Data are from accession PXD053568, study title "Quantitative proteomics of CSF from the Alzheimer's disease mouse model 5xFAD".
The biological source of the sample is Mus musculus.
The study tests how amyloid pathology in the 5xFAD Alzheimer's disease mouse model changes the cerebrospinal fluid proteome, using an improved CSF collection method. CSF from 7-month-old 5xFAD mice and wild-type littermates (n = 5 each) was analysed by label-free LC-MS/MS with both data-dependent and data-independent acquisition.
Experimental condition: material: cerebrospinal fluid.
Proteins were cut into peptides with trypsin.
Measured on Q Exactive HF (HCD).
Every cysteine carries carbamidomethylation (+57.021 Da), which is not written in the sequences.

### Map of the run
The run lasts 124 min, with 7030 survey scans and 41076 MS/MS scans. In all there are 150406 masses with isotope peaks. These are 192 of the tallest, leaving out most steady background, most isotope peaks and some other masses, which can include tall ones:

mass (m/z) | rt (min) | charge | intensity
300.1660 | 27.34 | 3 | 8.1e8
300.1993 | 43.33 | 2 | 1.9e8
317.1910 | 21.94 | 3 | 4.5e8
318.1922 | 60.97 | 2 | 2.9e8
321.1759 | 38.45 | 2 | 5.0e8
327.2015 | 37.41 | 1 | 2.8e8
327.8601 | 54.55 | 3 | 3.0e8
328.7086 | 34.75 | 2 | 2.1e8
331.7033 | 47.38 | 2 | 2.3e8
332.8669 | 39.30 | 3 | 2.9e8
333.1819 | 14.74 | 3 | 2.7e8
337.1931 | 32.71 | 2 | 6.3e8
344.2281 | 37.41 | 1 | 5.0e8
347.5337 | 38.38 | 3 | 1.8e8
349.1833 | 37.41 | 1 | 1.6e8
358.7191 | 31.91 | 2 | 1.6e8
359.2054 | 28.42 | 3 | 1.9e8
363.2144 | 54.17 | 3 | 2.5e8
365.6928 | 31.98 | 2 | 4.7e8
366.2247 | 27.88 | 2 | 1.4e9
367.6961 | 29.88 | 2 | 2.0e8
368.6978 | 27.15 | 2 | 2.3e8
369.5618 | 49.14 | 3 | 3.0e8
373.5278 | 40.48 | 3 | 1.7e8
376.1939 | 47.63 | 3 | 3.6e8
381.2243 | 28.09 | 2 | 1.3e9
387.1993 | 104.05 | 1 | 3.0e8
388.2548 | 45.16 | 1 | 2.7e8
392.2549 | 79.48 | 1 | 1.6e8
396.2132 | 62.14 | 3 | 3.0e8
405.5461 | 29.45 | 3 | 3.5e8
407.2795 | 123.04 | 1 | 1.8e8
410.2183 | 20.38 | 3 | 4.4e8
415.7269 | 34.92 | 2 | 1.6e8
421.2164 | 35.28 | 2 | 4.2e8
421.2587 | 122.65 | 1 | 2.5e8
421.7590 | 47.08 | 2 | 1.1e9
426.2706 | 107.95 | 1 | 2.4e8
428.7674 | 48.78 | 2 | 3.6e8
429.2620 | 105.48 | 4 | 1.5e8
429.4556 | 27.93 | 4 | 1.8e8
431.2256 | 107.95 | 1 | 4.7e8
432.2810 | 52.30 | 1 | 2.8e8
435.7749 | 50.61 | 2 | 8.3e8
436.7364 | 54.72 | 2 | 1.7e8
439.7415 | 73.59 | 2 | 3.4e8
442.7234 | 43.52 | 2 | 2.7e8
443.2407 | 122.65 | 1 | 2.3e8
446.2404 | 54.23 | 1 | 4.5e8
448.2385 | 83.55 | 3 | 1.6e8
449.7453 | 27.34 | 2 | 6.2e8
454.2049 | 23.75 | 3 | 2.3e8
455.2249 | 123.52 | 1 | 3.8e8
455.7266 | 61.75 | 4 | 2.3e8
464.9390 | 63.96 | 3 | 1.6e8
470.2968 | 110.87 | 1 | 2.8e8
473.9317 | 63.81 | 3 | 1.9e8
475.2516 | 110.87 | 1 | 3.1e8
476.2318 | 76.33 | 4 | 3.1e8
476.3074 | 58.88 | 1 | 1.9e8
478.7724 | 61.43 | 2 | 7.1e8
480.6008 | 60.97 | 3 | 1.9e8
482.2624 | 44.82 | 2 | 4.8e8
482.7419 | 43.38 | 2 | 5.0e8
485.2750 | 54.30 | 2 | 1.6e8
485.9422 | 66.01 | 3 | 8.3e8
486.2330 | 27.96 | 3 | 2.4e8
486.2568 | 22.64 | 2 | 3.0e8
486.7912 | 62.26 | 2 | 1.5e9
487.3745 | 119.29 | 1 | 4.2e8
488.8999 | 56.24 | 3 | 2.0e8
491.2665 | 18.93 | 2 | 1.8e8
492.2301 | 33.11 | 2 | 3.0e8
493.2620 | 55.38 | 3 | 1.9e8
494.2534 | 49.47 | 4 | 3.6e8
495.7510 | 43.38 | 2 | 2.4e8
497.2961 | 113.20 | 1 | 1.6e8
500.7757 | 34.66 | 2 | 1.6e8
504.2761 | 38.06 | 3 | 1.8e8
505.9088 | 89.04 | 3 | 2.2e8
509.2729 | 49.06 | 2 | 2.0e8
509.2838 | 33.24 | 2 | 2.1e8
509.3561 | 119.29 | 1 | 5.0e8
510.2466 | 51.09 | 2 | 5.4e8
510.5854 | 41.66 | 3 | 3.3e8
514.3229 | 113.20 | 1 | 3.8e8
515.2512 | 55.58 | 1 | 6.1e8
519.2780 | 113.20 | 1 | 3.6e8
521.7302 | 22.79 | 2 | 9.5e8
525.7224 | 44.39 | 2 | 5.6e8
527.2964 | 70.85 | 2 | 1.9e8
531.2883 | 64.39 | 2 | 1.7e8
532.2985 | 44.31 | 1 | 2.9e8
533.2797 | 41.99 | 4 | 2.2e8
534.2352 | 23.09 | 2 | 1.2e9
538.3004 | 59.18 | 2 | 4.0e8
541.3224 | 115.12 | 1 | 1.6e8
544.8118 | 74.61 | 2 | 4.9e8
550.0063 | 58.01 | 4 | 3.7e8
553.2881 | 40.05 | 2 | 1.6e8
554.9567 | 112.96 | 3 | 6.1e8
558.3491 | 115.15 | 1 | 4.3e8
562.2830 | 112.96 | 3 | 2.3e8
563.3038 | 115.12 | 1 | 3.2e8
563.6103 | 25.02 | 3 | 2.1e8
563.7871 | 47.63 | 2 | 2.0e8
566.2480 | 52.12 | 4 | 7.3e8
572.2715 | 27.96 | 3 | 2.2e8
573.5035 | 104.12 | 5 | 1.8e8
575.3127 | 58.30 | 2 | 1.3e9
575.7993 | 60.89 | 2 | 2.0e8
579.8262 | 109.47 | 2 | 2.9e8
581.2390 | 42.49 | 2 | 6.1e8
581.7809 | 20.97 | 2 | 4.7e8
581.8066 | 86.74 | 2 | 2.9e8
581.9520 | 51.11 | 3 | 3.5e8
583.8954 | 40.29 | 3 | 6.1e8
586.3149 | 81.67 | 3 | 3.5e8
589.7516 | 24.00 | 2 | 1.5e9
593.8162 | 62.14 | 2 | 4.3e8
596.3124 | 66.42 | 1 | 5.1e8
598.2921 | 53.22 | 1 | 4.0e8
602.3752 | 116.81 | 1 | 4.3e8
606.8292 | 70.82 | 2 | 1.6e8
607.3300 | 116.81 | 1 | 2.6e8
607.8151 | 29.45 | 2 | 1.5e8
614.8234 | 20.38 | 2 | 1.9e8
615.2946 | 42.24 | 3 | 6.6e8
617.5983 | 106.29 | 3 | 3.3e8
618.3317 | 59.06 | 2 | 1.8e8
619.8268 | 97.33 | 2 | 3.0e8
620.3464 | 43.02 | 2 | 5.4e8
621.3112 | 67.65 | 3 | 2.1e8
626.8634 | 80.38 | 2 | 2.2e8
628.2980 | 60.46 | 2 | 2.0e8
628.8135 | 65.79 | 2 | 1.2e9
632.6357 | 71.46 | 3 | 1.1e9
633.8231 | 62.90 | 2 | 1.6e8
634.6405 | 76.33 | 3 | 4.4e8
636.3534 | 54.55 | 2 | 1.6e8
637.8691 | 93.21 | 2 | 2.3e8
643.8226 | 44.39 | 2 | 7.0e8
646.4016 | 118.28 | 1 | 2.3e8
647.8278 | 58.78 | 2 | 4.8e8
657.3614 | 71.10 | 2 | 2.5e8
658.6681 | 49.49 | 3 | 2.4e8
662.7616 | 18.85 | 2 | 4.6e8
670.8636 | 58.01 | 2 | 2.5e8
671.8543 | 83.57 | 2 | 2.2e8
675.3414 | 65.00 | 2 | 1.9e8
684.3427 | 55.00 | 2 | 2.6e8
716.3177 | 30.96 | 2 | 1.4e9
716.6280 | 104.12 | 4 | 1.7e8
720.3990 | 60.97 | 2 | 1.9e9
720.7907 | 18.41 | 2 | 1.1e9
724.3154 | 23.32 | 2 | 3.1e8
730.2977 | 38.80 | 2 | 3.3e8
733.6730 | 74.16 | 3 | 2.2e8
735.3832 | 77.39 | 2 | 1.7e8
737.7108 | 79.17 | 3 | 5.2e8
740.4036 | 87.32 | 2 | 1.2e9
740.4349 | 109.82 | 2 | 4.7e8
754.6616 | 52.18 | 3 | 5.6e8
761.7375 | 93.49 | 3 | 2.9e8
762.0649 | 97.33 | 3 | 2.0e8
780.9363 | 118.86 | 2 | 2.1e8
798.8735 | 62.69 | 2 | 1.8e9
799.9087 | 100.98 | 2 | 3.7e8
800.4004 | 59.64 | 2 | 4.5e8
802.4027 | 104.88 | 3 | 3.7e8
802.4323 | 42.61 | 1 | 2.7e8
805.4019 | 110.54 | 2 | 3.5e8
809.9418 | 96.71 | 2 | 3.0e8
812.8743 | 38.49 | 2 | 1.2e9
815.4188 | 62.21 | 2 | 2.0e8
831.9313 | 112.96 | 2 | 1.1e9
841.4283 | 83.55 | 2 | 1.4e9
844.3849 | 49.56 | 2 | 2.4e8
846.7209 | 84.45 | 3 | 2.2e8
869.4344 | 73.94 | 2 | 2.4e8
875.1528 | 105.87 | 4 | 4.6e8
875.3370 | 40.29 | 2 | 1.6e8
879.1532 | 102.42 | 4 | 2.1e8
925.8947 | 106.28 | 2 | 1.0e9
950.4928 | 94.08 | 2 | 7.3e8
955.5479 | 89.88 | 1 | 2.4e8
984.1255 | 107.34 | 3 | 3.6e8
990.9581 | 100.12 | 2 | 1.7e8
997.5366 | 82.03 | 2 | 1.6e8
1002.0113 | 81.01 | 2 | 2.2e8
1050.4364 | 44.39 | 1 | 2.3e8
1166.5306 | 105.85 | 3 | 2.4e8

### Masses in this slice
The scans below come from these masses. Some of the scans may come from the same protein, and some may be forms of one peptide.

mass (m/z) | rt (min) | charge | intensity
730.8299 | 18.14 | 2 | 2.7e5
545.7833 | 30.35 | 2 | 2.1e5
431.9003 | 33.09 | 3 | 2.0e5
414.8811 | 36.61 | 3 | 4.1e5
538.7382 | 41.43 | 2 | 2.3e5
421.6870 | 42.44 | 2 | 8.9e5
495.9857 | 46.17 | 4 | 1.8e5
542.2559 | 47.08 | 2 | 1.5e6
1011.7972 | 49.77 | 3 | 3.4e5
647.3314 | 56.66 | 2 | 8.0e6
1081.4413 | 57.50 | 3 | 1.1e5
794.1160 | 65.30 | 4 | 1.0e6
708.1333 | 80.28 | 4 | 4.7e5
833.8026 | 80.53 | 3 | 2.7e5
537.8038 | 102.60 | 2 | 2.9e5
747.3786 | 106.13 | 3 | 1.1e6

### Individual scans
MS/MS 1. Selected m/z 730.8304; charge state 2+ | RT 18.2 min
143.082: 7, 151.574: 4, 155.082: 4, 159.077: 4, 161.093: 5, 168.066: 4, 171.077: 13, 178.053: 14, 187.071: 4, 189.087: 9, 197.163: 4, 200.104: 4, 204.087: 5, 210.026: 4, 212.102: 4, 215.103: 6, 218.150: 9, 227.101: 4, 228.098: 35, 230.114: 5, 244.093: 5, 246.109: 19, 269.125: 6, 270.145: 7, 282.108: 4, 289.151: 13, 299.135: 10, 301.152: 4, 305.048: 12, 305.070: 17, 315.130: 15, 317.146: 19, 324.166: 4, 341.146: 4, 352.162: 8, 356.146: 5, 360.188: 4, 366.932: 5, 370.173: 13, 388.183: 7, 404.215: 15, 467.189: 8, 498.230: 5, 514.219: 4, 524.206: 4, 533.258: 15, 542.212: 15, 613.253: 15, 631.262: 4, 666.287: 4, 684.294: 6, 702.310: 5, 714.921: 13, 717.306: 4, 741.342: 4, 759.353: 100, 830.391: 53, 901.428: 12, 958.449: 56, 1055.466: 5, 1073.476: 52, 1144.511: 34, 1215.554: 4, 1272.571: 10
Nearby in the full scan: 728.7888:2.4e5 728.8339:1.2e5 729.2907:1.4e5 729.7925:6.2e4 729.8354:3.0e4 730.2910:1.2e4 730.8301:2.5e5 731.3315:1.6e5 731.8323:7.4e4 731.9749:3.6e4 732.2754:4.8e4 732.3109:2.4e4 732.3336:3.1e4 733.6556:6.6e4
Possible peptides:
1) STGAADGAAPEEGEAK, probability 0.99
Protein: Brain acid soluble protein 1 (Basp1, Q91XV3)
Identified fragments: 143.082 -> int(AA) | 159.077 -> int(TG) | 161.093 -> a(2) | 171.077 -> b(2)-H2O | 187.071 -> int(AD) | 189.087 -> b(2) | 200.104 -> int(GAA) | 212.102 -> int(TGA-H2O) | 218.150 -> y(2) | 227.101 -> int(PE) | 228.098 -> b(3)-H2O | 230.114 -> int(TGA) | 244.093 -> int(ADG) | 246.109 -> b(3) | 289.151 -> a(4) | 299.135 -> b(4)-H2O | 301.152 -> int(TGAA) | 315.130 -> int(GAAD) | 317.146 -> b(4) | 356.146 -> int(PEE) | 360.188 -> a(5) | 370.173 -> b(5)-H2O | 388.183 -> b(5) | 404.215 -> y(4) | 533.258 -> y(5) | 542.212 -> int(PEEGE) | 613.253 -> b(8)-H2O | 684.294 -> b(9)-H2O | 702.310 -> b(9) | 741.342 -> y(7)-H2O | 759.353 -> y(7) | 830.391 -> y(8) | 901.428 -> y(9) | 958.449 -> y(10) | 1055.466 -> y(11)-H2O | 1073.476 -> y(11) | 1144.511 -> y(12) | 1215.554 -> y(13) | 1272.571 -> y(14)

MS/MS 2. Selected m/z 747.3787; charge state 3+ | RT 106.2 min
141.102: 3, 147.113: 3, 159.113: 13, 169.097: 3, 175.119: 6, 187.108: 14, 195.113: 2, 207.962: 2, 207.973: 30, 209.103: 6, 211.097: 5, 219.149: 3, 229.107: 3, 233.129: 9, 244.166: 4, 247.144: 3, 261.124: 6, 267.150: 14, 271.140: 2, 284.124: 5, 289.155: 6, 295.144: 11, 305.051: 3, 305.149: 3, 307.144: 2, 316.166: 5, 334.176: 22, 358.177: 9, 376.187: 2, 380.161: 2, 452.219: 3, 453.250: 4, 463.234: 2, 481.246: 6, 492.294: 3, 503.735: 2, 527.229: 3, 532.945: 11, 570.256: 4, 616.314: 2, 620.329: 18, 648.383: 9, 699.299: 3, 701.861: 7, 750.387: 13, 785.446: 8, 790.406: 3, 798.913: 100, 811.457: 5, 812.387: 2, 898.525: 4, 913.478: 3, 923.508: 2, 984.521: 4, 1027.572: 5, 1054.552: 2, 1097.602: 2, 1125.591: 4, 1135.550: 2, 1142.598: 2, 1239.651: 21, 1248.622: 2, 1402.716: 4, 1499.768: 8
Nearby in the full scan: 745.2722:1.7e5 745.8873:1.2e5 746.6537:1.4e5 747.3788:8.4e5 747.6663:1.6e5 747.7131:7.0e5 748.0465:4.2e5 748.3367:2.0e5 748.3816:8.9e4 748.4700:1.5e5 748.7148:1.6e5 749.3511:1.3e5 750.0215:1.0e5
Possible peptides:
1) SVFFYPPYPDEIHGVFAVR, probability 0.99
Protein: Arylsulfatase A (Arsa, P50428)
Identified fragments: 159.113 -> a(2) | 169.097 -> b(2)-H2O | 175.119 -> y(1) | 187.108 -> b(2) | 195.113 -> int(PP) | 219.149 -> int(VF-CO) | 233.129 -> int(YP-CO) | 247.144 -> int(VF) | 261.124 -> int(YP) | 267.150 -> int(FF-CO) | 295.144 -> int(FF) | 316.166 -> b(3)-H2O | 334.176 -> b(3) | 358.177 -> int(YPP) | 453.250 -> a(4) | 463.234 -> b(4)-H2O | 481.246 -> b(4) | 492.294 -> y(4) | 570.256 -> int(PPYPD) | 620.329 -> y(11)²⁺ | 648.383 -> y(6) | 699.299 -> int(PPYPDE) | 701.861 -> y(12)²⁺ | 750.387 -> y(13)²⁺ | 785.446 -> y(7) | 790.406 -> y(14)-NH3²⁺ | 798.913 -> y(14)²⁺ | 898.525 -> y(8) | 1027.572 -> y(9) | 1142.598 -> y(10) | 1239.651 -> y(11) | 1402.716 -> y(12) | 1499.768 -> y(13)
Looks chimeric with: AAQVAMIANFVGFR/2 at m/z 747.90, with 271.140 -> b(3) | 923.508 -> y(8) | 1054.552 -> y(9) | 1125.591 -> y(10)

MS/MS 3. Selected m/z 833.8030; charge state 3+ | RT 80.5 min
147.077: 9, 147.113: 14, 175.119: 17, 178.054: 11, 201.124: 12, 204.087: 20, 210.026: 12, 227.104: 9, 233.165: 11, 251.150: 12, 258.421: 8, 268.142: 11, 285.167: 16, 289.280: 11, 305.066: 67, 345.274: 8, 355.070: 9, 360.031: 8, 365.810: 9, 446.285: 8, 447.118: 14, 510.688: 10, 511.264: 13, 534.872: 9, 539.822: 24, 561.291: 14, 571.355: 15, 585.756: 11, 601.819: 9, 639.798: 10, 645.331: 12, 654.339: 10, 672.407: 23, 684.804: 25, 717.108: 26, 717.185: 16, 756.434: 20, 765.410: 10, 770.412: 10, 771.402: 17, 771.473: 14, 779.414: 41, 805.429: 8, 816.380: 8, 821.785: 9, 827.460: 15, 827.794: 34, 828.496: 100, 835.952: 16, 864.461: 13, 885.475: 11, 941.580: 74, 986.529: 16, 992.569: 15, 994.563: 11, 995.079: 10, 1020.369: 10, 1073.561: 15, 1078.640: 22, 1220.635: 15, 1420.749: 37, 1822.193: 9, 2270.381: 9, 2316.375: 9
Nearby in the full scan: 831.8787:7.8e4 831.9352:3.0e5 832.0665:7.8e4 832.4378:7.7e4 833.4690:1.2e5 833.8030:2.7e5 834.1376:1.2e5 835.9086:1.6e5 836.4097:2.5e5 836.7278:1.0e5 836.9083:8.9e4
Possible peptides:
1) QRPEPQQVGTVSLHLGVTPSVLR isolated at M+1, probability 0.99
Protein: Tripeptidyl-peptidase 1 (Tpp1, O89023)
Identified fragments: 175.119 -> y(1) | 201.124 -> int(TV) | 227.104 -> int(PE) | 251.150 -> int(LH) | 268.142 -> b(2)-NH3 | 285.167 -> b(2) | 511.264 -> b(4) | 539.822 -> y(10)²⁺ | 561.291 -> b(10)²⁺ | 571.355 -> y(5) | 601.819 -> b(11)-H2O²⁺ | 645.331 -> b(12)-H2O²⁺ | 654.339 -> b(12)²⁺ | 672.407 -> y(6) | 770.412 -> b(14)-H2O²⁺ | 771.473 -> y(7) | 779.414 -> b(14)²⁺ | 827.460 -> parent-H2O³⁺ | 827.794 -> parent-NH3³⁺ | 828.496 -> y(8) | 835.952 -> b(15)²⁺ | 864.461 -> b(16)²⁺ | 941.580 -> y(9) | 994.563 -> y(19)²⁺ | 1078.640 -> y(10) | 1220.635 -> b(11) | 1420.749 -> b(13)

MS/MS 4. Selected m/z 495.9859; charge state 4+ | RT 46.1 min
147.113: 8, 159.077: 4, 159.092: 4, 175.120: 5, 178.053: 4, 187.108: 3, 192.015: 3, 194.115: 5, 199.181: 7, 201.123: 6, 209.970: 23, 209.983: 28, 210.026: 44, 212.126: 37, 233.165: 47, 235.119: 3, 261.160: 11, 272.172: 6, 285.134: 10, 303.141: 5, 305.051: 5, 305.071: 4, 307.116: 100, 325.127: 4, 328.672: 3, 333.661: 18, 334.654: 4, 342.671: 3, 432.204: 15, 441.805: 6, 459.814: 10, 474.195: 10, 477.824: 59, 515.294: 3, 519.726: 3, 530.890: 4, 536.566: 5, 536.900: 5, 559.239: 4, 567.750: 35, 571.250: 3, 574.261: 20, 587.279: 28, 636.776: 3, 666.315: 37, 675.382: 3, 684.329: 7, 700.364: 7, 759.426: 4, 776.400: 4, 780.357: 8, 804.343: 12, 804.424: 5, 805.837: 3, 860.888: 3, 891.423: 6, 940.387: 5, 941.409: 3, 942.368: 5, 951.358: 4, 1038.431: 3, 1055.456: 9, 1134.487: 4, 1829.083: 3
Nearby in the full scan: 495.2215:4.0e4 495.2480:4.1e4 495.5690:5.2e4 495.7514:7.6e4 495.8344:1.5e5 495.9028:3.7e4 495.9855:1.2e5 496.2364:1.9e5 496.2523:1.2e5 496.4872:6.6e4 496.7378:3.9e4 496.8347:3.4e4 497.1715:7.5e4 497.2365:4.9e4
Possible peptides:
1) FLISDRDPPCNPHCPR, probability 0.99
Protein: SPARC-related modular calcium-binding protein 1 (Smoc1, Q8BLY1)
Identified fragments: 175.120 -> y(1) | 233.165 -> a(2) | 261.160 -> b(2) | 272.172 -> y(2) | 285.134 -> y(4)²⁺ | 333.661 -> y(5)²⁺ | 432.204 -> y(3) | 474.195 -> int(SDRD) | 536.566 -> y(13)³⁺ | 536.900 -> y(13)³⁺+i | 559.239 -> y(9)-NH3²⁺ | 567.750 -> y(9)²⁺ | 574.261 -> y(14)³⁺ | 666.315 -> y(5) | 780.357 -> y(6) | 804.343 -> y(13)²⁺ | 860.888 -> y(14)²⁺ | 940.387 -> y(7) | 1134.487 -> y(9)

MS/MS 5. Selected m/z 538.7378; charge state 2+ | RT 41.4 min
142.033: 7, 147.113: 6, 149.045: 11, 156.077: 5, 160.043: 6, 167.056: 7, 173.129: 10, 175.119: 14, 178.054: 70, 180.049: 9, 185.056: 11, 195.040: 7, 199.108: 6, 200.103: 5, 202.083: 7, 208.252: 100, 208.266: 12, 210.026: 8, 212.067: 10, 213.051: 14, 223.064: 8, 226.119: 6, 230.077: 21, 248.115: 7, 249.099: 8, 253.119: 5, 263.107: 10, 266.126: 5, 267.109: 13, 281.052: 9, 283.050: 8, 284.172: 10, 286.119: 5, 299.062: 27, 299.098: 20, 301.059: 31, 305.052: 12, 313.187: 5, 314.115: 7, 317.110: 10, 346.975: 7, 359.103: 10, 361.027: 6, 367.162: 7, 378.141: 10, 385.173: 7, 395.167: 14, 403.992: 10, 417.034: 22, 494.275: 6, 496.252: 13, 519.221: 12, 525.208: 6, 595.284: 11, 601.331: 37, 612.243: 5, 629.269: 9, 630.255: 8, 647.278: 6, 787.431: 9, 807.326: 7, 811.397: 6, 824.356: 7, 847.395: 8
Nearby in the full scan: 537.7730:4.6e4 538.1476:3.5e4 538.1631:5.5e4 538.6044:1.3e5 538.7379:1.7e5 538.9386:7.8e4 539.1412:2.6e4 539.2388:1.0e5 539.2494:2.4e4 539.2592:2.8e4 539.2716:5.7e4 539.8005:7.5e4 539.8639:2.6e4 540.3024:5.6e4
Possible peptides:
1) DNSIQHEFS, probability 0.99
Protein: Thy-1 membrane glycoprotein (Thy1, P01831)
Identified fragments: 202.083 -> a(2) | 212.067 -> b(2)-H2O | 213.051 -> b(2)-NH3 | 230.077 -> b(2) | 253.119 -> y(2) | 299.098 -> b(3)-H2O | 317.110 -> b(3) | 519.221 -> y(4) | 629.269 -> y(5)-H2O | 630.255 -> y(5)-NH3 | 647.278 -> y(5) | 807.326 -> b(7)-NH3 | 824.356 -> b(7) | 847.395 -> y(7)

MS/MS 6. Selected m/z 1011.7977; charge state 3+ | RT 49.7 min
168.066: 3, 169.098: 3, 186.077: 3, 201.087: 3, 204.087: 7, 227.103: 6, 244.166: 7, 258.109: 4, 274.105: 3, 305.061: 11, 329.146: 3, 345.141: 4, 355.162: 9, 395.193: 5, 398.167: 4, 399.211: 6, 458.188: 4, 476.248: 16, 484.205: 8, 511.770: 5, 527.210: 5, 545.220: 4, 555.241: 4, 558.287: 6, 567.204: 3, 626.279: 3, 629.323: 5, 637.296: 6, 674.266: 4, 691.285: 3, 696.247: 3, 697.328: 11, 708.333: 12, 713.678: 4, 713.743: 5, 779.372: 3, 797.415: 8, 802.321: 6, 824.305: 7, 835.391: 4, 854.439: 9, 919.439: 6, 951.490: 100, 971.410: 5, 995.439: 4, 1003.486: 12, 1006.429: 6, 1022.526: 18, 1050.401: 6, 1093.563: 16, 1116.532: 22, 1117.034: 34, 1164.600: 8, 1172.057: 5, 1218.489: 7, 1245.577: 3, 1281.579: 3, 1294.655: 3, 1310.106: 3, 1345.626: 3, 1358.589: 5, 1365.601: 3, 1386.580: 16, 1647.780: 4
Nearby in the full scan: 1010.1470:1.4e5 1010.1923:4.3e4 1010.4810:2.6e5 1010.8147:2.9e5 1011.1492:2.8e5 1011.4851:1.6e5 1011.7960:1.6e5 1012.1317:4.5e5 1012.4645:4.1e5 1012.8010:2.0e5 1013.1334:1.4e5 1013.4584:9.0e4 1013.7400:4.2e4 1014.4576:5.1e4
Possible peptides:
1) SEGAAEEQPEPAPAPEQEAAAPGPAAGGEAPK + a sodium ion in place of a proton (+21.982 Da) (site open), probability 0.90
Protein: Brain acid soluble protein 1 (Basp1, Q91XV3)
Identified fragments: 169.098 -> int(PA) | 201.087 -> int(AE) | 227.103 -> int(PE) | 244.166 -> y(2) | 258.109 -> int(EQ) | 274.105 -> b(3) | 329.146 -> int(QEA) | 345.141 -> b(4) | 355.162 -> int(EQP) | 395.193 -> int(PAPE) | 398.167 -> b(5)-H2O | 399.211 -> y(9)²⁺ | 458.188 -> int(AEEQ) | 476.248 -> y(11)²⁺ | 484.205 -> int(EEQP) | 511.770 -> y(12)²⁺ | 527.210 -> b(6)-H2O | 545.220 -> b(6) | 555.241 -> int(PEQEA) | 558.287 -> y(6) | 626.279 -> int(PEQEAA) | 629.323 -> y(7) | 674.266 -> b(7) | 797.415 -> y(9) | 802.321 -> b(8) | 854.439 -> y(10) | 951.490 -> y(11) | 1022.526 -> y(12) | 1050.401 -> b(10) | 1093.563 -> y(13) | 1116.532 -> y(24)²⁺ | 1117.034 -> y(24)²⁺+i | 1164.600 -> y(14) | 1172.057 -> y(25)-NH3²⁺ | 1218.489 -> b(12) | 1358.589 -> a(14) | 1386.580 -> b(14)

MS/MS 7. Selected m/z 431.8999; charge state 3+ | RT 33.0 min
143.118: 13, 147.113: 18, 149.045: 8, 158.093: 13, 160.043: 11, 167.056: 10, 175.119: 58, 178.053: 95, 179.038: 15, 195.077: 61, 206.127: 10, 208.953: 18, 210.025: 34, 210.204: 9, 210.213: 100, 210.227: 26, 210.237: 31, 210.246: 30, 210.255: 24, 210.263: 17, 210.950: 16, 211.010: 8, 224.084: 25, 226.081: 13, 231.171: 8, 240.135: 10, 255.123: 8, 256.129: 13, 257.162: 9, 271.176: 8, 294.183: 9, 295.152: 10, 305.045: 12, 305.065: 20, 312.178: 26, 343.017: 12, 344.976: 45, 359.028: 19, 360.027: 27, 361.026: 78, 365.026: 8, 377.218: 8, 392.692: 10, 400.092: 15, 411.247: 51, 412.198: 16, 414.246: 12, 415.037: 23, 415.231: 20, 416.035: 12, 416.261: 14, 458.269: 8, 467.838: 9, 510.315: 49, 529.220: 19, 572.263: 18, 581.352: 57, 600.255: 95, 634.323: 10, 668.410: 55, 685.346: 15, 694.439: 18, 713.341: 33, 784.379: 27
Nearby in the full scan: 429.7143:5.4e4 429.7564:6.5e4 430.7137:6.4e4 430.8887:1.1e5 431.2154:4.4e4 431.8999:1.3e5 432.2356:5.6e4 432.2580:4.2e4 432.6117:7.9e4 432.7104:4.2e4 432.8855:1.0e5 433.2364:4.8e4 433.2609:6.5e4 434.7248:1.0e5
Possible peptides:
1) CRDPALAVVHR, probability 0.99
Protein: SPARC-related modular calcium-binding protein 1 (Smoc1, Q8BLY1)
Identified fragments: 158.093 -> y(1)-NH3 | 175.119 -> y(1) | 206.127 -> y(3)²⁺ | 295.152 -> y(2)-NH3 | 312.178 -> y(2) | 392.692 -> b(7)²⁺ | 411.247 -> y(3) | 510.315 -> y(4) | 529.220 -> b(4) | 572.263 -> a(5) | 581.352 -> y(5) | 600.255 -> b(5) | 685.346 -> a(6) | 694.439 -> y(6) | 713.341 -> b(6) | 784.379 -> b(7)

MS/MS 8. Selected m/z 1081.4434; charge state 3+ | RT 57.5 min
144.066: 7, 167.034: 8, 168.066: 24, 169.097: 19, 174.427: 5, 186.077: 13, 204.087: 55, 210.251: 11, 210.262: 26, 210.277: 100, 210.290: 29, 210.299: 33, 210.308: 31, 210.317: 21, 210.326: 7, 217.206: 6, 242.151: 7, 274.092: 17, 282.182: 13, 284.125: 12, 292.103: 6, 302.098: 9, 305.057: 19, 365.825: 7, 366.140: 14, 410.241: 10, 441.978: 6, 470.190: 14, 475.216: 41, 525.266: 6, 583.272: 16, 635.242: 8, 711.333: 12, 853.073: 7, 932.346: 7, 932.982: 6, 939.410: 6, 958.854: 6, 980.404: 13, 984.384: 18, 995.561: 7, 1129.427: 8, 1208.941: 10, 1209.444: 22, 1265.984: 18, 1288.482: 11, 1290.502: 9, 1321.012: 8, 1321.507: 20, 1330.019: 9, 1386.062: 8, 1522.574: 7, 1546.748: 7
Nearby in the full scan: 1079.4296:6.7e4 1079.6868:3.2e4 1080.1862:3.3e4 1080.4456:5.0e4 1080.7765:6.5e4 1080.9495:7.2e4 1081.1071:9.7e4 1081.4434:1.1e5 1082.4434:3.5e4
Possible peptides:
1) GEDPALQICCQPSCTPHPVCCHCPGSQS isolated at M+3, probability 0.85
2) GEDPALQICCQ(deam)PSCTPHPVCCHCPGSQS isolated at M+2, probability 0.05
Deamidation and a 13C precursor both add about 1 Da.
Protein: Arylsulfatase A (Arsa, P50428)
Identified fragments for the first candidate: 302.098 -> b(3) | 470.190 -> b(5) | 475.216 -> y(5) | 583.272 -> b(6) | 635.242 -> y(6) | 711.333 -> b(7) | 932.346 -> y(8) | 984.384 -> y(17)²⁺ | 1288.482 -> y(11) | 1522.574 -> y(13)

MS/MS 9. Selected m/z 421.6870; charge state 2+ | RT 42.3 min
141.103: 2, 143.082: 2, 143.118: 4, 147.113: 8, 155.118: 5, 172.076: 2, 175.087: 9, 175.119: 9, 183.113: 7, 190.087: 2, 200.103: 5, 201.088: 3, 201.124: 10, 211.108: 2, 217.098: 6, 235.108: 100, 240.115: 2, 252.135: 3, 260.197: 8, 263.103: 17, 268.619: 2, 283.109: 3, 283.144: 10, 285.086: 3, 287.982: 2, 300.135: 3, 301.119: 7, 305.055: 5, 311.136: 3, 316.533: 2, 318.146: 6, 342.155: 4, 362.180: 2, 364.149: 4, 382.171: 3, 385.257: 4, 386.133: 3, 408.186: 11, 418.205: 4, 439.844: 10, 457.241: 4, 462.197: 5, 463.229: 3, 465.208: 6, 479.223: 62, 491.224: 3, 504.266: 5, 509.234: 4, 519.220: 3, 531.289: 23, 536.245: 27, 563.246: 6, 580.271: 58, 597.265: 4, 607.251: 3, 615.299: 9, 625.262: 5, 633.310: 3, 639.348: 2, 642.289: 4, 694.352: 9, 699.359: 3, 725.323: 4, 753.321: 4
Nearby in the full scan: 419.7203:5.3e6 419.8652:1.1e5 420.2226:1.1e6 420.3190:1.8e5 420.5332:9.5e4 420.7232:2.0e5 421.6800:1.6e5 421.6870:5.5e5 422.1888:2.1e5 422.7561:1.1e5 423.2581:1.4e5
Possible peptides: unknown

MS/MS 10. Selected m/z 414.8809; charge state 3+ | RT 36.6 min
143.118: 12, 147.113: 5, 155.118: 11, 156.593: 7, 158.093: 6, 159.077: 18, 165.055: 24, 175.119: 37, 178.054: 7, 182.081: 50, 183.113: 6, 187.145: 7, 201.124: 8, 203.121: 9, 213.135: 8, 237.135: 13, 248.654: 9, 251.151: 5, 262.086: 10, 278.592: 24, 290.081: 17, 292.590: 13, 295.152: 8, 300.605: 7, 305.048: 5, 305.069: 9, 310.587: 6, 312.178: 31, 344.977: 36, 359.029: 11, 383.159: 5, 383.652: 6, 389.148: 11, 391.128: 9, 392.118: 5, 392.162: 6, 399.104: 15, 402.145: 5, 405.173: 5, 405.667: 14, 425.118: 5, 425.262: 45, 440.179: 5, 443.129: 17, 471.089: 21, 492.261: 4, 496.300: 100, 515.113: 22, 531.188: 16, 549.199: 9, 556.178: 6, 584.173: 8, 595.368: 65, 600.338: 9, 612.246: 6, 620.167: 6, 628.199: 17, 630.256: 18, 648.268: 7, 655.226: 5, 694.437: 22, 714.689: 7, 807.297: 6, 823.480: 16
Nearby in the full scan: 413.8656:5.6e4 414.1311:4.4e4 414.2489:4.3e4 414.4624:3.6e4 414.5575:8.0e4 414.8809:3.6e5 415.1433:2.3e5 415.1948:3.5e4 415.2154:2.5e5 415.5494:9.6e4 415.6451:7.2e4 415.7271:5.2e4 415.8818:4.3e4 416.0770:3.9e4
Possible peptides:
1) TGTCEVVALHR, probability 0.99
Protein: Chemokine-like protein TAFA-2 (Tafa2, Q7TPG7)
Identified fragments: 156.593 -> y(2)²⁺ | 158.093 -> y(1)-NH3 | 159.077 -> b(2) | 175.119 -> y(1) | 213.135 -> y(3)²⁺ | 248.654 -> y(4)²⁺ | 251.151 -> int(LH) | 262.086 -> int(TC) | 290.081 -> int(CE) | 295.152 -> y(2)-NH3 | 312.178 -> y(2) | 389.148 -> int(CEV) | 391.128 -> int(TCE) | 402.145 -> b(4)-H2O | 425.262 -> y(3) | 492.261 -> y(8)²⁺ | 496.300 -> y(4) | 531.188 -> b(5)-H2O | 549.199 -> b(5) | 595.368 -> y(5) | 630.256 -> b(6)-H2O | 648.268 -> b(6) | 694.437 -> y(6) | 823.480 -> y(7)

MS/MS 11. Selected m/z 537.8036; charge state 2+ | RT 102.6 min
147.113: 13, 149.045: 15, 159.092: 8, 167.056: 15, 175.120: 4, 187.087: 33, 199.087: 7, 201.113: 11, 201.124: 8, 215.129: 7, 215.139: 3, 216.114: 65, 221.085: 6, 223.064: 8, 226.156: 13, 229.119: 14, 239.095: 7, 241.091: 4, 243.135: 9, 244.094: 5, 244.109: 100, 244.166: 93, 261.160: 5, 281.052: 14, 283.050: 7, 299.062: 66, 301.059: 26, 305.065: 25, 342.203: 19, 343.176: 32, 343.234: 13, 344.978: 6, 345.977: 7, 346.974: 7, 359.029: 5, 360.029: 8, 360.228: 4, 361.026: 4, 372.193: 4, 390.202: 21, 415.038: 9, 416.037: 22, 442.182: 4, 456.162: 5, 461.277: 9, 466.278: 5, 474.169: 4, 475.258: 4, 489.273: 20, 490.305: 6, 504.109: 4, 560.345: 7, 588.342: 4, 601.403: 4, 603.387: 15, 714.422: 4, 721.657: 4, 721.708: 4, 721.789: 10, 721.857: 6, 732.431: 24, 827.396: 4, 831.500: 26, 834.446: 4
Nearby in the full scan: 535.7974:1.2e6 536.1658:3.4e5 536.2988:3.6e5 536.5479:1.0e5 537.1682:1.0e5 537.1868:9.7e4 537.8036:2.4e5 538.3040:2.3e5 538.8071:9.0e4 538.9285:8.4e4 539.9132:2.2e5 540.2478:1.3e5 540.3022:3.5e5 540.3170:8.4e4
Possible peptides:
1) GWVELFVPK, probability 0.99
Protein: Thyroxine-binding globulin (Serpina7, P61939)
Identified fragments: 147.113 -> y(1) | 159.092 -> W immonium | 201.124 -> int(VE-CO) | 215.139 -> int(EL-CO) | 216.114 -> a(2) | 226.156 -> y(2)-H2O | 229.119 -> int(VE) | 243.135 -> int(EL) | 244.109 -> b(2) | 244.166 -> y(2) | 261.160 -> int(LF) | 342.203 -> int(VEL) | 343.176 -> b(3) | 343.234 -> y(3) | 360.228 -> int(LFV) | 372.193 -> int(ELF-H2O) | 390.202 -> int(ELF) | 489.273 -> int(VELF) | 490.305 -> y(4) | 603.387 -> y(5) | 714.422 -> y(6)-H2O | 732.431 -> y(6) | 831.500 -> y(7)

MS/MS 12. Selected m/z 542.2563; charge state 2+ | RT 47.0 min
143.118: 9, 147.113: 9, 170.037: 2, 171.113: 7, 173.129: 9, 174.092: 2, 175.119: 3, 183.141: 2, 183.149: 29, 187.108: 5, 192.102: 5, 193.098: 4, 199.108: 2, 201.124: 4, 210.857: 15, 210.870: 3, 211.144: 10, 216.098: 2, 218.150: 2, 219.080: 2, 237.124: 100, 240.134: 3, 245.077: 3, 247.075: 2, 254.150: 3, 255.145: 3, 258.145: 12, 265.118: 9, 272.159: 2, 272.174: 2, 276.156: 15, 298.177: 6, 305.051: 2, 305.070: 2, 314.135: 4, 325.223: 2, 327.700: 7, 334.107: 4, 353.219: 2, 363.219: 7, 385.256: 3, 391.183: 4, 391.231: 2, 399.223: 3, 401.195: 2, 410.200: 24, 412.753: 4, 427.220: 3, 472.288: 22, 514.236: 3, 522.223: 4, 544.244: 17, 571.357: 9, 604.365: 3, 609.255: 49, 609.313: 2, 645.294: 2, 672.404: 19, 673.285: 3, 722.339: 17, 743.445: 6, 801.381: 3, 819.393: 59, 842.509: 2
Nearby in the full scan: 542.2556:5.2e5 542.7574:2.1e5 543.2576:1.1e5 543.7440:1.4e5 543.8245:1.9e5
Possible peptides:
1) TYPISMDEK, probability 0.99
Protein: Apolipoprotein C-II (Apoc2, Q05020)
Identified fragments: 147.113 -> y(1) | 173.129 -> int(IS-CO) | 183.149 -> int(PI-CO) | 201.124 -> int(IS) | 211.144 -> int(PI) | 219.080 -> int(SM) | 237.124 -> a(2) | 245.077 -> int(DE) | 247.075 -> int(MD) | 258.145 -> y(2)-H2O | 265.118 -> b(2) | 276.156 -> y(2) | 298.177 -> int(PIS) | 334.107 -> int(SMD) | 391.183 -> y(3) | 401.195 -> y(7)-H2O²⁺ | 410.200 -> y(7)²⁺ | 522.223 -> y(4) | 544.244 -> int(PISMD) | 609.255 -> y(5) | 673.285 -> int(PISMDE) | 722.339 -> y(6) | 801.381 -> y(7)-H2O | 819.393 -> y(7)

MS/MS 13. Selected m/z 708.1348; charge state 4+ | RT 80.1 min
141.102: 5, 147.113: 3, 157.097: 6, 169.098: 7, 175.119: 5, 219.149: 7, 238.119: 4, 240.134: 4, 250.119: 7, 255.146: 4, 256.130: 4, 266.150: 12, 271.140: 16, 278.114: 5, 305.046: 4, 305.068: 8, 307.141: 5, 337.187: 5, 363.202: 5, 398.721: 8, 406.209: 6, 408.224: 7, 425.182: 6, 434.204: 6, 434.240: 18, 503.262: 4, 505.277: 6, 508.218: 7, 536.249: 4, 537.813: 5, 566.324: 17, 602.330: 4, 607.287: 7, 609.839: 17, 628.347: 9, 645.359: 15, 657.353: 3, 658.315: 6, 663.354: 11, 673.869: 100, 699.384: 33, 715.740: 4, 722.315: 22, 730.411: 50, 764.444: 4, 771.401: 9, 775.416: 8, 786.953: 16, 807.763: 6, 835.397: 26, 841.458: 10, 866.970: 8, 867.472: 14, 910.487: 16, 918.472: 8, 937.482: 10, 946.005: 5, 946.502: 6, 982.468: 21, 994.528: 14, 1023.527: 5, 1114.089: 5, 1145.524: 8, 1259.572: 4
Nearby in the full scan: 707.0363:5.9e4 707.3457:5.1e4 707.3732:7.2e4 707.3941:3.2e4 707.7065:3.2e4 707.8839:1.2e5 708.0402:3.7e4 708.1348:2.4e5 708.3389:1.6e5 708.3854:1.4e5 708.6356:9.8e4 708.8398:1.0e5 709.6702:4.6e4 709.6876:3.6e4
Possible peptides:
1) AAPPAPPPAAPASCLLGASGGPRPQPGLPR isolated at M+1, probability 0.99
Protein: InaF motif containing 1 (Inafm1, E9PV59)
Identified fragments: 141.102 -> int(AP-CO) | 169.098 -> int(AP) | 175.119 -> y(1) | 238.119 -> int(PAS-H2O) | 240.134 -> b(3) | 255.146 -> y(2)-NH3 | 256.130 -> int(PAS) | 266.150 -> int(APP) | 337.187 -> b(4) | 363.202 -> int(PPAP) | 408.224 -> b(5) | 434.240 -> int(PPPAA) | 505.277 -> b(6) | 537.813 -> y(10)²⁺ | 566.324 -> y(11)²⁺ | 602.330 -> b(7) | 609.839 -> y(12)²⁺ | 645.359 -> y(13)²⁺ | 663.354 -> y(20)³⁺ | 673.869 -> y(14)²⁺ | 699.384 -> b(8) | 730.411 -> y(15)²⁺ | 764.444 -> y(7) | 775.416 -> y(24)³⁺ | 786.953 -> y(16)²⁺ | 807.763 -> y(25)³⁺ | 841.458 -> b(10) | 866.970 -> y(17)²⁺ | 867.472 -> y(17)²⁺+i | 910.487 -> y(18)²⁺ | 937.482 -> y(19)-NH3²⁺ | 946.005 -> y(19)²⁺ | 946.502 -> y(19)²⁺+i | 994.528 -> y(20)²⁺ | 1114.089 -> y(23)²⁺

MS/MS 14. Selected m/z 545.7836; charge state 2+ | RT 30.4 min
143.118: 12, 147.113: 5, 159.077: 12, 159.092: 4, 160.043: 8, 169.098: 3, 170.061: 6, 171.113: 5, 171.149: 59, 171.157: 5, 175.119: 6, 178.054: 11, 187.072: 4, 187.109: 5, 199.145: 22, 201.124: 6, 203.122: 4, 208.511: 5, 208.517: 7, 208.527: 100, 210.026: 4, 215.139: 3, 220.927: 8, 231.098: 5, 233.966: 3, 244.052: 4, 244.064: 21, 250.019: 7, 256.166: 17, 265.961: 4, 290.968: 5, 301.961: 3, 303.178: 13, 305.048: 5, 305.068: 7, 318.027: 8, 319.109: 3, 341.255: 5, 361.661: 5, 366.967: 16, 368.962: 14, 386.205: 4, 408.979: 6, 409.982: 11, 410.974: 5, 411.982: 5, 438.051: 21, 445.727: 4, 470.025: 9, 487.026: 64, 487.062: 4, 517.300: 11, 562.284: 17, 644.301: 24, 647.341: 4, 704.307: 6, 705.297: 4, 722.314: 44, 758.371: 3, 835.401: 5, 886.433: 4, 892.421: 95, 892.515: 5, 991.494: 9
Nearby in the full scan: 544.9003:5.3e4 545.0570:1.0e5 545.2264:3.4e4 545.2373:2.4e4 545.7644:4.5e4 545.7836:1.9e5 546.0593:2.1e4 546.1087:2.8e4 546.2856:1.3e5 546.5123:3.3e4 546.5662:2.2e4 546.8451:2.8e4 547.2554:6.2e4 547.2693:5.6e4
Possible peptides:
1) VVGICGTQEK, probability 0.99
Protein: Prostaglandin reductase 2 (Ptgr2, Q8VDQ1)
Identified fragments: 147.113 -> y(1) | 171.149 -> a(2) | 199.145 -> b(2) | 256.166 -> b(3) | 319.109 -> int(CGT) | 361.661 -> y(6)²⁺ | 386.205 -> y(3)-H2O | 562.284 -> y(5) | 704.307 -> y(6)-H2O | 722.314 -> y(6) | 835.401 -> y(7) | 892.421 -> y(8) | 991.494 -> y(9)

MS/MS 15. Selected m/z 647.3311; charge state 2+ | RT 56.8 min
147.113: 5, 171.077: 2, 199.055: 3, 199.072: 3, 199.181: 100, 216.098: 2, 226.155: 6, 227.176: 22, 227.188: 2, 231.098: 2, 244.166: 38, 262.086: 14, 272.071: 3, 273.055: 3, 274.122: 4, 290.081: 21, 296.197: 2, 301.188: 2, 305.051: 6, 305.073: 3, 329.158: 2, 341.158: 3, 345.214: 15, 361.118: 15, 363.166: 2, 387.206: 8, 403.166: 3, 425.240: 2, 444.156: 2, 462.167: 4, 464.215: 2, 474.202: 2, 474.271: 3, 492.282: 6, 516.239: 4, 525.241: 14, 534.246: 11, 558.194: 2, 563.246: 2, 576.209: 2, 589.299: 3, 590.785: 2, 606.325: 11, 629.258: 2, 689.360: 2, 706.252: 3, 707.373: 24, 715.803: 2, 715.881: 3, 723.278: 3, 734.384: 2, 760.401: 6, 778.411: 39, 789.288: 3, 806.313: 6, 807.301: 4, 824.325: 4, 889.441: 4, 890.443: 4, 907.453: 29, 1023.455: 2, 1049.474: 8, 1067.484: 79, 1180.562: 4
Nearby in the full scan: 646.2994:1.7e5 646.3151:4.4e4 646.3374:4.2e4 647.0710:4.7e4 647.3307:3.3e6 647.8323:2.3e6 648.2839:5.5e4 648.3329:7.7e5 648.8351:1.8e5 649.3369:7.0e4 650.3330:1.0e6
Possible peptides:
1) LICEATNFTPK, probability 0.90
Identified fragments: 147.113 -> y(1) | 199.181 -> a(2) | 216.098 -> int(TN) | 226.155 -> y(2)-H2O | 227.176 -> b(2) | 244.166 -> y(2) | 262.086 -> int(CE-CO) | 272.071 -> int(CE-H2O) | 274.122 -> int(IC) | 290.081 -> int(CE) | 345.214 -> y(3) | 361.118 -> int(CEA) | 363.166 -> int(TNF) | 387.206 -> b(3) | 403.166 -> int(ICE) | 462.167 -> int(CEAT) | 464.215 -> int(TNFT) | 474.202 -> int(ICEA) | 474.271 -> y(4)-H2O | 492.282 -> y(4) | 525.241 -> y(9)-H2O²⁺ | 534.246 -> y(9)²⁺ | 589.299 -> y(5)-NH3 | 590.785 -> y(10)²⁺ | 606.325 -> y(5) | 689.360 -> y(6)-H2O | 707.373 -> y(6) | 760.401 -> y(7)-H2O | 778.411 -> y(7) | 889.441 -> y(8)-H2O | 907.453 -> y(8) | 1049.474 -> y(9)-H2O | 1067.484 -> y(9) | 1180.562 -> y(10)

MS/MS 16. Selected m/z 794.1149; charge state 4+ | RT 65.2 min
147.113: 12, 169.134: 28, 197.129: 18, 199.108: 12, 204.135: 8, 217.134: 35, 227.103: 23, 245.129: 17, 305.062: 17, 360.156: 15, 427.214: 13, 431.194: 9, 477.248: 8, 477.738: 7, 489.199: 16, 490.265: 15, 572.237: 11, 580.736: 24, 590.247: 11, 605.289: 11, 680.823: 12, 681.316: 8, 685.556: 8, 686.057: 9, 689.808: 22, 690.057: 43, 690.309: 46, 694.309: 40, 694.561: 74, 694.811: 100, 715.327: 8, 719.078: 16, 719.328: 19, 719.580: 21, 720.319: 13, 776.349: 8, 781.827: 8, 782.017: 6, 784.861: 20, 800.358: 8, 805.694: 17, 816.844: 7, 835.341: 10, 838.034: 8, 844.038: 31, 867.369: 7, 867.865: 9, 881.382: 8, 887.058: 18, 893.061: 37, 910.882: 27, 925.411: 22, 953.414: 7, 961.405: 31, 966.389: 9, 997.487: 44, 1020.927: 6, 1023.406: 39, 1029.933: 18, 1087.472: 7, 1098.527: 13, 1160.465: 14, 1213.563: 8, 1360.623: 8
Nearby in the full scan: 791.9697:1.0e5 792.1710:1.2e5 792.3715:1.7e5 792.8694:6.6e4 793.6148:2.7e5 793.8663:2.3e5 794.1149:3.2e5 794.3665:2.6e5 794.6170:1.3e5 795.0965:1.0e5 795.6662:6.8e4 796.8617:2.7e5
Possible peptides: no reliable match

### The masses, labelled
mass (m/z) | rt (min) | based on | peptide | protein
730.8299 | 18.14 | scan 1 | STGAADGAAPEEGEAK | Basp1
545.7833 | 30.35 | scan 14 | VVGICGTQEK | Ptgr2
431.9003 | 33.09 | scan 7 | CRDPALAVVHR | Smoc1
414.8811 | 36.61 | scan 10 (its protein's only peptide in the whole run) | TGTCEVVALHR | Tafa2 (rests on one peptide)
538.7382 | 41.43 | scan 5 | DNSIQHEFS | Thy1
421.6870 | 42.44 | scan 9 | unknown | -
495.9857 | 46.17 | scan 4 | FLISDRDPPCNPHCPR | Smoc1
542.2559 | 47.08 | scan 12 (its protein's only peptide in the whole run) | TYPISMDEK | Apoc2 (rests on one peptide)
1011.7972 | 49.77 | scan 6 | SEGAAEEQPEPAPAPEQEAAAPGPAAGGEAPK with a sodium ion in place of a proton (+21.982 Da) (unlocalised) | Basp1
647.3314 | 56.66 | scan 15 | LICEATNFTPK | -
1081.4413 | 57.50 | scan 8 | GEDPALQICCQPSCTPHPVCCHCPGSQS isolated at M+3 | Arsa
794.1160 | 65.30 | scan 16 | unknown | -
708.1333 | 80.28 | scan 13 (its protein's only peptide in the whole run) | AAPPAPPPAAPASCLLGASGGPRPQPGLPR isolated at M+1 | Inafm1 (rests on one peptide)
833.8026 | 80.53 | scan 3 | QRPEPQQVGTVSLHLGVTPSVLR isolated at M+1 | Tpp1
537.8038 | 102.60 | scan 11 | GWVELFVPK | Serpina7
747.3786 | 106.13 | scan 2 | SVFFYPPYPDEIHGVFAVR | Arsa

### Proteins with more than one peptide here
- Scans 1 and 6: 2 peptides of Brain acid soluble protein 1 (Basp1, Q91XV3). These scans cover residues 92-123 and 131-146 of its 226 residues.
- Scans 2 and 8: 2 peptides of Arylsulfatase A (Arsa, P50428). These scans cover residues 371-389 and 479-506 of its 506 residues.
- Scans 4 and 7: 2 peptides of SPARC-related modular calcium-binding protein 1 (Smoc1, Q8BLY1). These scans cover residues 33-48 and 73-83 of its 463 residues.